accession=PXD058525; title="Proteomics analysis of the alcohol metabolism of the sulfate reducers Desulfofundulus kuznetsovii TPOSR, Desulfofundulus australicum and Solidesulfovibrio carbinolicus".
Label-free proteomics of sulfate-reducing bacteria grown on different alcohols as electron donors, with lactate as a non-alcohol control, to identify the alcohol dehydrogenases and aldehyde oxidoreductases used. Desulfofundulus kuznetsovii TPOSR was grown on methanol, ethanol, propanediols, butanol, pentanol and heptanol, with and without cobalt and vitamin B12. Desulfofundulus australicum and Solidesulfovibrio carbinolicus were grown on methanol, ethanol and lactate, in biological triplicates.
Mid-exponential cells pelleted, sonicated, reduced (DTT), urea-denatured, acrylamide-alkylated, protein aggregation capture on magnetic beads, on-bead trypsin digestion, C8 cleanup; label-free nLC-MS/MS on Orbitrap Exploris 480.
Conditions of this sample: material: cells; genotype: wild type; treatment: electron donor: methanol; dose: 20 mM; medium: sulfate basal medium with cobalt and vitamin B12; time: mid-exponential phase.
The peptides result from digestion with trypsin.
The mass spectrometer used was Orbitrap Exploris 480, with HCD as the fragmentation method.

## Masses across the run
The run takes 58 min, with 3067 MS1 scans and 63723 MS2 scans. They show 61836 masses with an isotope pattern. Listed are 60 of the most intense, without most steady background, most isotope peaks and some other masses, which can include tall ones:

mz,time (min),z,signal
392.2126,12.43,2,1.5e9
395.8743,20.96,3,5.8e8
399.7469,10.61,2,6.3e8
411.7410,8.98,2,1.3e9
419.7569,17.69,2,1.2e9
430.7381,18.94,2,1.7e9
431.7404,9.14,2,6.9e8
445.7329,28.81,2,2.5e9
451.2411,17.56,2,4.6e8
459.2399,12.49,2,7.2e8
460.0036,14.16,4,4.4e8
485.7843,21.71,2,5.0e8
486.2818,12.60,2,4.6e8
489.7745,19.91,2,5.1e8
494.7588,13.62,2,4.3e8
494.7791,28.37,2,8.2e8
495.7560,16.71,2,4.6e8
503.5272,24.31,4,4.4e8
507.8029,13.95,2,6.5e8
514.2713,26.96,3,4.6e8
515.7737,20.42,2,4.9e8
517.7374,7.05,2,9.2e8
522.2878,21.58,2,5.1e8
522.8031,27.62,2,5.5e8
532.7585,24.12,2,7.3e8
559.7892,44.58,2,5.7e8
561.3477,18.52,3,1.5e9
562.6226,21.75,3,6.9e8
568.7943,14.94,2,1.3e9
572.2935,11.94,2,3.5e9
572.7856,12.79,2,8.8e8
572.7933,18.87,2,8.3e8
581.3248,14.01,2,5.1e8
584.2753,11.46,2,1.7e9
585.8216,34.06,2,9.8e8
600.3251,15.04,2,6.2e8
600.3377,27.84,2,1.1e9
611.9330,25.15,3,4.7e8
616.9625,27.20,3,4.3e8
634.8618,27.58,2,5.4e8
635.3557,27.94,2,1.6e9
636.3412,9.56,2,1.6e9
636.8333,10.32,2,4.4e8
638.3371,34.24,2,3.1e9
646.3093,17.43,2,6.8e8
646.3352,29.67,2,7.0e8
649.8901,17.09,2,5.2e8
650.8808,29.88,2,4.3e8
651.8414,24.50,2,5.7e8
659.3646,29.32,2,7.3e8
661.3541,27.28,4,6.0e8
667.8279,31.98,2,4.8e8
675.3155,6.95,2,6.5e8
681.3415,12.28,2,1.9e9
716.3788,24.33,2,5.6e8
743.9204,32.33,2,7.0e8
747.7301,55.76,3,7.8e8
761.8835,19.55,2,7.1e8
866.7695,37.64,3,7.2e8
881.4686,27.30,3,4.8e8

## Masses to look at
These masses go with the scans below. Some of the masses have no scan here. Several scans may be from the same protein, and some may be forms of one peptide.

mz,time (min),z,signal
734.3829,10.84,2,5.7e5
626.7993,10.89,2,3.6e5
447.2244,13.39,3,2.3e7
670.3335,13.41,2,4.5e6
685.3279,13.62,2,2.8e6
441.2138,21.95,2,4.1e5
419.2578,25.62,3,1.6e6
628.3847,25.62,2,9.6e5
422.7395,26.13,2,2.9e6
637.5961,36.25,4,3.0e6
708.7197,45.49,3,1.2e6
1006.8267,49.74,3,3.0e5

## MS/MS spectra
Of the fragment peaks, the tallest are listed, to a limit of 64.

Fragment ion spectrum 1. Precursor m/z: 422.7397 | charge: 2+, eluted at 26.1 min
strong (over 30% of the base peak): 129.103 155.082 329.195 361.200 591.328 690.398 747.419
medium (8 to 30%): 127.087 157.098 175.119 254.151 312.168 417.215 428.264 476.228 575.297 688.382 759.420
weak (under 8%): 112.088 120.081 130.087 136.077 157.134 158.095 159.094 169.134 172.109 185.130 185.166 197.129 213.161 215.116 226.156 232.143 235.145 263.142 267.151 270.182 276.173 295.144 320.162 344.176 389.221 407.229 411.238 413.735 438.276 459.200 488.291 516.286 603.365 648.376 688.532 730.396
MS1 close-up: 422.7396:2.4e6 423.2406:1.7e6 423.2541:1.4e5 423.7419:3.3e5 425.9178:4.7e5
Candidates:
* PGVYVPGR (99%)
Protein: Cytochrome C (C3Y92_05095, A0A4P6HHP7, Solidesulfovibrio carbinolicus)
Fragment assignments: [(747.419, "y7"), (591.328, "y5"), (155.082, "b2"), (329.195, "y3"), (690.398, "y6"), (129.103, "GV-CO internal"), (254.151, "b3"), (428.264, "y4"), (312.168, "y3-NH3"), (417.215, "b4"), (157.098, "GV internal"), (127.087, "a2"), (175.119, "y1"), (226.156, "a3"), (389.221, "a4"), (169.134, "VP-CO internal"), (136.077, "immonium Y"), (488.291, "a5"), (263.142, "VY internal"), (516.286, "b5"), (235.145, "VY-CO internal"), (320.162, "GVY internal"), (197.129, "VP internal"), (232.143, "y2"), (730.396, "y7-NH3"), (413.735, "parent-H2O(2+)"), (411.238, "y4-NH3"), (215.116, "y2-NH3"), (158.095, "y1-NH3"), (112.088, "immonium R-NH3")]

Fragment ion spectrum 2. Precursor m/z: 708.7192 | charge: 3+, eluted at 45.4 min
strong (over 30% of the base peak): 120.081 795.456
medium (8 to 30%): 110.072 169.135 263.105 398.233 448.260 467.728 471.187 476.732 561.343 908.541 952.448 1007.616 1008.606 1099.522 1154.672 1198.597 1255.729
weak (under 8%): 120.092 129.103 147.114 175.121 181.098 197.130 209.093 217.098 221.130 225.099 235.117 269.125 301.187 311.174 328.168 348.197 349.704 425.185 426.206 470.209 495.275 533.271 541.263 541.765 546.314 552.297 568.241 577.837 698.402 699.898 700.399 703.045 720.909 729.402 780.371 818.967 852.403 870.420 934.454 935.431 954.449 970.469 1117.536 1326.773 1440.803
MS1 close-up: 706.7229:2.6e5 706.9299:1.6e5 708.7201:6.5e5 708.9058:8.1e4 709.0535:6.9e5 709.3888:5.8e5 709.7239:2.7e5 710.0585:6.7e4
Candidates:
* QPFDPVNATFVIPHLFGPK (99%)
Protein: Cytochrome C (C3Y92_05095, A0A4P6HHP7, Solidesulfovibrio carbinolicus)
Fragment assignments: [(795.456, "y7"), (120.081, "immonium F"), (398.233, "y7(2+)"), (908.541, "y8"), (1007.616, "y9"), (952.448, "b9-H2O"), (1154.672, "y10"), (1099.522, "b10-H2O"), (471.187, "b4-NH3"), (448.260, "y4"), (169.135, "PV-CO internal"), (110.072, "immonium H"), (263.105, "FD internal"), (1255.729, "y11"), (1198.597, "b11-H2O"), (561.343, "y5"), (698.402, "y6"), (209.093, "b2-NH3"), (129.103, "y1-H2O"), (852.403, "b8-NH3"), (349.704, "y6(2+)"), (311.174, "PVN internal"), (470.209, "b4-H2O"), (552.297, "PHLFG internal"), (495.275, "PHLF internal"), (577.837, "y10(2+)"), (970.469, "b9"), (818.967, "y15(2+)"), (568.241, "b5-NH3"), (1440.803, "y13"), (1117.536, "b10"), (720.909, "y13(2+)"), (1326.773, "y12"), (780.371, "b7-H2O"), (301.187, "y3"), (197.130, "PV internal"), (147.114, "y1"), (703.045, "parent-NH3(3+)")]

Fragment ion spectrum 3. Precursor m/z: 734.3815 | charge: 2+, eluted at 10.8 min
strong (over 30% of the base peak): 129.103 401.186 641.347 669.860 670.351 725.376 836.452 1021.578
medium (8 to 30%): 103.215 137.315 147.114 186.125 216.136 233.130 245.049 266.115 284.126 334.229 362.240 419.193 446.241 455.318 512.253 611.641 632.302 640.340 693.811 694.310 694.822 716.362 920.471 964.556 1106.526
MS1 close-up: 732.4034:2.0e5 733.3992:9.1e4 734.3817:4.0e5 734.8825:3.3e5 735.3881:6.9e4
Candidates:
* EGPYGKPVYDSKK (99%)
Protein: Cytochrome C (C3Y92_05095, A0A4P6HHP7, Solidesulfovibrio carbinolicus)
Fragment assignments: [(836.452, "y7"), (725.376, "parent-H2O(2+)"), (129.103, "y1-H2O"), (641.347, "y11(2+)"), (669.860, "y12(2+)"), (1021.578, "y9"), (147.114, "y1"), (362.240, "y3"), (1106.526, "b10"), (446.241, "PYGK internal"), (640.340, "y5"), (186.125, "GK internal"), (964.556, "y8"), (216.136, "SK internal"), (266.115, "b3-H2O"), (632.302, "b6"), (284.126, "b3")]

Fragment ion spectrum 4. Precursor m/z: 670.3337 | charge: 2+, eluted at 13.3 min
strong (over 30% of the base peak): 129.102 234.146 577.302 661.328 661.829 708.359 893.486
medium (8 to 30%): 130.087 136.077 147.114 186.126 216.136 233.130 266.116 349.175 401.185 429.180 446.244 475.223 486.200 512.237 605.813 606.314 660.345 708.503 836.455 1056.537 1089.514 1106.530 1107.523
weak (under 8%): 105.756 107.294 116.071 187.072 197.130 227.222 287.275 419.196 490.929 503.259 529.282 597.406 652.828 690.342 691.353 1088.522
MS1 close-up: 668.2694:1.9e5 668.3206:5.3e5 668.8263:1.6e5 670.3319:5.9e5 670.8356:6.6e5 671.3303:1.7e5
Relative to scan 3, the neutral mass is about 128.10 Da lighter. Recurring here: scan 3's b10 and y1. Moved by the same mass: scan 3's y3 to 234.146 (y2 here), y5 to 512.237 (y4 here), y7 to 708.359 (y6 here), y8 to 836.455 (y7 here), y9 to 893.486 (y8 here).
Candidates:
* EGPYGKPVYDSK (99%)
Protein: Cytochrome C (C3Y92_05095, A0A4P6HHP7, Solidesulfovibrio carbinolicus)
Fragment assignments: [(708.359, "y6"), (234.146, "y2"), (661.829, "parent-NH3(2+)"), (129.102, "y1-H2O"), (893.486, "y8"), (661.328, "parent-H2O(2+)"), (577.302, "y10(2+)"), (606.314, "y11(2+) isotope"), (605.813, "y11(2+)"), (266.116, "b3-H2O"), (147.114, "y1"), (216.136, "y2-H2O"), (486.200, "b5-H2O"), (1056.537, "y9"), (349.175, "y3"), (512.237, "y4"), (475.223, "PVYD internal"), (136.077, "immonium Y"), (186.126, "GK internal"), (1106.530, "b10"), (130.087, "y1-NH3"), (836.455, "y7"), (429.180, "b4-H2O"), (446.244, "PYGK internal"), (187.072, "b2"), (1088.522, "b10-H2O"), (690.342, "y6-H2O"), (197.130, "PV internal")]

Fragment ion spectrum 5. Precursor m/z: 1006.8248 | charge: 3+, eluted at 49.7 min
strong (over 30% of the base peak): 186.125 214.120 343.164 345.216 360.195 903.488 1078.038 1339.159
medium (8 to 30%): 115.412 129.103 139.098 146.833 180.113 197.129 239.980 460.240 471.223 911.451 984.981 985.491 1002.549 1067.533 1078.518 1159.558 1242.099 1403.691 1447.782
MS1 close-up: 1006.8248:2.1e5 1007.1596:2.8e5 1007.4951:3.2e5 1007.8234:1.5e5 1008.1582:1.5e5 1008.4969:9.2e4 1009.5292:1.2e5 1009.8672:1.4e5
Candidates:
* NVEPVYYWFNGAMSNMLVTDKVDPTK (60%)
Protein: Cytochrome C (C3Y92_05095, A0A4P6HHP7, Solidesulfovibrio carbinolicus), if the peptide is right
Fragment assignments: [(186.125, "a2"), (214.120, "b2"), (345.216, "y3"), (903.488, "y8"), (343.164, "b3"), (360.195, "PVY internal"), (1447.782, "y13"), (197.129, "PV internal"), (129.103, "y1-H2O"), (1002.549, "y9"), (460.240, "y4")]

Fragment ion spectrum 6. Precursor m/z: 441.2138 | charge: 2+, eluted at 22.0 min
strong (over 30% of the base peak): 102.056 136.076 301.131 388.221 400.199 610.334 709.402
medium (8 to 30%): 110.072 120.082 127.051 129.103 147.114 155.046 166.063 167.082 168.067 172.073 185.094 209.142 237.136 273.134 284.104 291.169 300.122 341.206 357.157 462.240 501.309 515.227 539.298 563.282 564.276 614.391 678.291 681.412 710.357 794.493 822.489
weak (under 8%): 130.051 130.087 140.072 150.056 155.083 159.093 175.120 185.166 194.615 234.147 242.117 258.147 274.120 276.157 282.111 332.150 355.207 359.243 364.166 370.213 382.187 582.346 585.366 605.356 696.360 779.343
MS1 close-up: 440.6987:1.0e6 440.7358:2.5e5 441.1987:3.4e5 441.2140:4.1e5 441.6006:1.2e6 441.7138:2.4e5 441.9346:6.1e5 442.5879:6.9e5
Candidates:
* GNFTWEK (85%)
Protein: Cytochrome C (C3Y92_05095, A0A4P6HHP7, Solidesulfovibrio carbinolicus)
Fragment assignments: [(301.131, "b3-H2O"), (102.056, "immonium E"), (120.082, "immonium F"), (563.282, "y4"), (129.103, "y1-H2O"), (462.240, "y3"), (147.114, "y1"), (710.357, "y5"), (155.046, "b2-NH3"), (172.073, "b2"), (258.147, "y2-H2O"), (159.093, "immonium W"), (130.087, "y1-NH3"), (276.157, "y2")]

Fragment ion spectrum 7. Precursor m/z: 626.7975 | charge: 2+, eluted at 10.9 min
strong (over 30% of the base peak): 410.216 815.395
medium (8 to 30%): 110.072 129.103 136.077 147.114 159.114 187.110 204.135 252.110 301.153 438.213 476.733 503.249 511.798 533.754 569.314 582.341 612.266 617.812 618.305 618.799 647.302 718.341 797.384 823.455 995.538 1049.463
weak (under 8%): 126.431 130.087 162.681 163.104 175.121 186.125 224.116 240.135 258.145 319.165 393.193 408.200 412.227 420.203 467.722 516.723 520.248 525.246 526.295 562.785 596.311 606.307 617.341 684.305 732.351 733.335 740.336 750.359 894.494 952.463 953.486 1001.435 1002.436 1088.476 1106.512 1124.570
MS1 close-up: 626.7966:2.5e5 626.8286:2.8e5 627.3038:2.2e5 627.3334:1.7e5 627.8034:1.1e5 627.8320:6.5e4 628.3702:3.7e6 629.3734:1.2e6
Candidates:
* SVNHPAGSPSDGK (90%)
Protein: Cytochrome C (C3Y92_05095, A0A4P6HHP7, Solidesulfovibrio carbinolicus)
Fragment assignments: [(815.395, "y9"), (410.216, "a4"), (110.072, "immonium H"), (204.135, "y2"), (129.103, "y1-H2O"), (438.213, "b4"), (503.249, "y5"), (1049.463, "b11"), (252.110, "NH internal"), (647.302, "y7"), (159.114, "a2"), (533.754, "y11(2+)"), (797.384, "y9-H2O"), (187.110, "b2"), (718.341, "y8"), (476.733, "y10(2+)"), (301.153, "b3"), (147.114, "y1"), (224.116, "NH-CO internal"), (319.165, "y3"), (130.087, "y1-NH3"), (1088.476, "b12-H2O"), (750.359, "b8"), (606.307, "b6"), (467.722, "b10(2+)"), (952.463, "y10"), (516.723, "b11-NH3(2+)"), (525.246, "b11(2+)"), (408.200, "y9(2+)"), (732.351, "b8-H2O"), (186.125, "y2-H2O"), (1106.512, "b12"), (420.203, "b4-H2O"), (733.335, "b8-NH3")]

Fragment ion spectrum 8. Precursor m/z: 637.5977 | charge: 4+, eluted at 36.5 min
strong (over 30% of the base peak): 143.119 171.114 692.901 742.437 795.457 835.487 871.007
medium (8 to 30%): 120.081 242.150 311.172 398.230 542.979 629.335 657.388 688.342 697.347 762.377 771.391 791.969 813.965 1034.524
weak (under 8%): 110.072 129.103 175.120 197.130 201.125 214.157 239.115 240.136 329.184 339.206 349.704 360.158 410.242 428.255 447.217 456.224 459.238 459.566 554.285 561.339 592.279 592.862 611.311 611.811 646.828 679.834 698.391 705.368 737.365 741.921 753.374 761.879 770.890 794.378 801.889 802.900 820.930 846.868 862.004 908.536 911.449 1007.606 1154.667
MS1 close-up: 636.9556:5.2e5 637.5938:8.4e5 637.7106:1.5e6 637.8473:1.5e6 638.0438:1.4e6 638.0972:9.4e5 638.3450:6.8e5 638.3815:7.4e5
Against scan 2, this peptide measures about 423.23 Da heavier. Recurring here: that scan's y5, y6, y6(2+), y7, y7(2+), y8, y9 and y10.
Candidates:
* HTGKQPFDPVNATFVIPHLFGPK (99%)
Protein: Cytochrome C (C3Y92_05095, A0A4P6HHP7, Solidesulfovibrio carbinolicus)
Fragment assignments: [(795.457, "y7"), (120.081, "immonium F"), (398.230, "y7(2+)"), (688.342, "b13-H2O(2+)"), (697.347, "b13(2+)"), (311.172, "PVN internal"), (762.377, "b14-NH3(2+)"), (110.072, "immonium H"), (761.879, "b14-H2O(2+)"), (908.536, "y8"), (911.449, "b8"), (129.103, "y1-H2O"), (554.285, "b10(2+)"), (698.391, "y6"), (1007.606, "y9"), (646.828, "b12(2+)"), (239.115, "b2"), (561.339, "y5"), (611.811, "b11(2+) isotope"), (611.311, "b11(2+)"), (1154.667, "y10"), (456.224, "b8(2+)"), (447.217, "b8-H2O(2+)"), (360.158, "PFD internal"), (349.704, "y6(2+)"), (770.890, "b14(2+)")]

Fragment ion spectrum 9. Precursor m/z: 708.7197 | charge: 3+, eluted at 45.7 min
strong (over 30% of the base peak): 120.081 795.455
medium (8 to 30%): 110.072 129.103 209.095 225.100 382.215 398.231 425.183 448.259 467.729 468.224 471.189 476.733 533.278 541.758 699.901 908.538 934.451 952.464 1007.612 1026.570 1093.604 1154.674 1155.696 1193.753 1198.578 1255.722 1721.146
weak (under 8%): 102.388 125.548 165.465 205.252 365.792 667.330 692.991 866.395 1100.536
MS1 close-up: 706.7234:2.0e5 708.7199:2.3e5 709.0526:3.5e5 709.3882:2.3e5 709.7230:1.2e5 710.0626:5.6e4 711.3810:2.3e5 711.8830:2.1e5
Same precursor as scan 2 and at about the same time. Shared peaks include scan 2's y4, y7, y7(2+), y8, y9, y10 and y11.
Candidates:
* QPFDPVNATFVIPHLFGPK (90%)
Protein: Cytochrome C (C3Y92_05095, A0A4P6HHP7, Solidesulfovibrio carbinolicus)
Fragment assignments: [(795.455, "y7"), (120.081, "immonium F"), (398.231, "y7(2+)"), (908.538, "y8"), (1007.612, "y9"), (471.189, "b4-NH3"), (1154.674, "y10"), (129.103, "y1-H2O"), (1198.578, "b11-H2O"), (110.072, "immonium H"), (209.095, "b2-NH3"), (448.259, "y4"), (952.464, "b9-H2O"), (1255.722, "y11")]

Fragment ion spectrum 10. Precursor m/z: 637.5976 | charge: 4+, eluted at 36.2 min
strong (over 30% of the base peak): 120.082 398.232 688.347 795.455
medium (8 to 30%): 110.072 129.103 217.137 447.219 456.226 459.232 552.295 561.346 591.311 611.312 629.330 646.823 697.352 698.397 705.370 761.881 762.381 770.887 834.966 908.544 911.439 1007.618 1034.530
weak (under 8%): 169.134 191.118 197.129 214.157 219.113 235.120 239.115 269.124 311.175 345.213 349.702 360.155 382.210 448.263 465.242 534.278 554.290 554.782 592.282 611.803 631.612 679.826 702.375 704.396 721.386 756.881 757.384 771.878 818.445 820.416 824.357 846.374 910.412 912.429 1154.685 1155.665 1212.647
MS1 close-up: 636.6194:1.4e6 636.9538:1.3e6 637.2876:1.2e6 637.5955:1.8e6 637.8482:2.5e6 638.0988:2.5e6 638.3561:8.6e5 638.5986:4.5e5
The same precursor as scan 8 and at about the same time. Shared peaks include scan 8's y5, y6, y6(2+), y7, y7(2+), y8, y9 and y10.
Candidates:
* HTGKQPFDPVNATFVIPHLFGPK (99%)
Protein: Cytochrome C (C3Y92_05095, A0A4P6HHP7, Solidesulfovibrio carbinolicus)
Fragment assignments: [(795.455, "y7"), (120.082, "immonium F"), (688.347, "b13-H2O(2+)"), (398.232, "y7(2+)"), (697.352, "b13(2+)"), (908.544, "y8"), (110.072, "immonium H"), (456.226, "b8(2+)"), (770.887, "b14(2+)"), (762.381, "b14-NH3(2+)"), (911.439, "b8"), (646.823, "b12(2+)"), (761.881, "b14-H2O(2+)"), (1007.618, "y9"), (552.295, "b5"), (698.397, "y6"), (447.219, "b8-H2O(2+)"), (561.346, "y5"), (611.312, "b11(2+)"), (129.103, "y1-H2O"), (554.290, "b10(2+)"), (448.263, "y4"), (1154.685, "y10"), (239.115, "b2"), (311.175, "PVN internal"), (235.120, "PH internal"), (820.416, "b15(2+)"), (169.134, "PV-CO internal"), (465.242, "b13(3+)"), (197.129, "PV internal"), (349.702, "y6(2+)"), (534.278, "b5-H2O"), (382.210, "PVNA internal")]
Apparently also in the isolation window: QITDLLDAAGMK [z=2] - y6 592.282, y7 705.370, y8 818.445, y10 1034.530

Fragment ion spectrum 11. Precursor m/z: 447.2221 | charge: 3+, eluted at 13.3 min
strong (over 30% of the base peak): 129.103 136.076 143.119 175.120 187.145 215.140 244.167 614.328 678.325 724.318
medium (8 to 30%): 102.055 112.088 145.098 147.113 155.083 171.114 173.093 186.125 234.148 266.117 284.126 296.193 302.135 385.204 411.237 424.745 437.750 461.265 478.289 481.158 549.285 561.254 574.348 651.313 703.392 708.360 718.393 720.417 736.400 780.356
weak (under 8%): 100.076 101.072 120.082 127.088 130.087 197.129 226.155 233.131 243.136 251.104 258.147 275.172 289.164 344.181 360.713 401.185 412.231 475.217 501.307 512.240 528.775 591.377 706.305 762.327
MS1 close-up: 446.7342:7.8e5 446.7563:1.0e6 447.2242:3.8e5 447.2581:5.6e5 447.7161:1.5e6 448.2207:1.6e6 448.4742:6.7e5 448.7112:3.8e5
Same neutral mass as scan 4, at another charge and at about the same time. Recurring here: scan 4's y1, y2, y4 and y6.
Candidates:
* EGPYGKPVYDSK (90%)
Protein: Cytochrome C (C3Y92_05095, A0A4P6HHP7, Solidesulfovibrio carbinolicus)
Fragment assignments: [(129.103, "y1-H2O"), (136.076, "immonium Y"), (708.360, "y6"), (234.148, "y2"), (147.113, "y1"), (102.055, "a1"), (284.126, "b3"), (266.117, "b3-H2O"), (385.204, "y10(3+)"), (512.240, "y4"), (130.087, "y1-NH3"), (528.775, "y9(2+)")]

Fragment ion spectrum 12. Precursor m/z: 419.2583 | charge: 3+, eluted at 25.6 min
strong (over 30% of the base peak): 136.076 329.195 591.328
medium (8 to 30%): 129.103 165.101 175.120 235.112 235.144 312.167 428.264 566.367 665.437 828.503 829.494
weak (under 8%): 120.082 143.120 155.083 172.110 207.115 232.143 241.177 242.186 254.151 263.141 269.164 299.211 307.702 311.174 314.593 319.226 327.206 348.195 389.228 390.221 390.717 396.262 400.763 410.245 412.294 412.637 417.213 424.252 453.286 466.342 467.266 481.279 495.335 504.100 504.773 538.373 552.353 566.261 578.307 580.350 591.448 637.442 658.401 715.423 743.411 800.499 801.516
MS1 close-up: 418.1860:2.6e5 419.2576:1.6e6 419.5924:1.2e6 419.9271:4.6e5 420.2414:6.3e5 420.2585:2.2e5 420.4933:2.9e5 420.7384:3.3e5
Against scan 1, the neutral mass is about 411.29 Da heavier. Recurring here: that scan's y1, y2, y3, y4 and y5. Moved by the same mass: scan 1's b2 to 566.367 (b6 here), b3 to 665.437 (b7 here), b4 to 828.503 (b8 here).
Candidates:
* LKGLPGVYVPGR (99%)
Protein: Cytochrome C (C3Y92_05095, A0A4P6HHP7, Solidesulfovibrio carbinolicus)
Fragment assignments: [(329.195, "y3"), (136.076, "immonium Y"), (591.328, "y5"), (665.437, "b7"), (428.264, "y4"), (566.367, "b6"), (175.120, "y1"), (828.503, "b8"), (235.144, "VY-CO internal"), (165.101, "y3(2+)"), (312.167, "y3-NH3"), (263.141, "VY internal"), (637.442, "a7"), (232.143, "y2"), (538.373, "a6"), (412.294, "b4"), (155.083, "PG internal"), (254.151, "PGV internal"), (299.211, "b3"), (417.213, "PGVY internal"), (242.186, "b2"), (396.262, "KGLP internal")]

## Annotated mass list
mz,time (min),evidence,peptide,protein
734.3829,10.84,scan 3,EGPYGKPVYDSKK,Cytochrome C (A0A4P6HHP7)
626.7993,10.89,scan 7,SVNHPAGSPSDGK,Cytochrome C (A0A4P6HHP7)
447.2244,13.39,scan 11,EGPYGKPVYDSK,Cytochrome C (A0A4P6HHP7)
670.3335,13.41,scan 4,EGPYGKPVYDSK,Cytochrome C (A0A4P6HHP7)
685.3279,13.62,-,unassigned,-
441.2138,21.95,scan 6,GNFTWEK,Cytochrome C (A0A4P6HHP7)
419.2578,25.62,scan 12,LKGLPGVYVPGR,Cytochrome C (A0A4P6HHP7)
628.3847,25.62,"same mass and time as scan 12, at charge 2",LKGLPGVYVPGR,Cytochrome C (A0A4P6HHP7)
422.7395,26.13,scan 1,PGVYVPGR,Cytochrome C (A0A4P6HHP7)
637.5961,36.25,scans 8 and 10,HTGKQPFDPVNATFVIPHLFGPK,Cytochrome C (A0A4P6HHP7)
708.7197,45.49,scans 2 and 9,QPFDPVNATFVIPHLFGPK,Cytochrome C (A0A4P6HHP7)
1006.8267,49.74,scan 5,NVEPVYYWFNGAMSNMLVTDKVDPTK (uncertain),"Cytochrome C (A0A4P6HHP7), if the peptide is right"

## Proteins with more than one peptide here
- Scans 1, 2, 3, 4, 6, 7, 8, 9, 10, 11 and 12: 8 peptides of Cytochrome C (C3Y92_05095, A0A4P6HHP7, Solidesulfovibrio carbinolicus). These scans cover residues 352-371, 400-412, 421-443 and 507-518 of its 556 residues. Scan 5 may belong here too.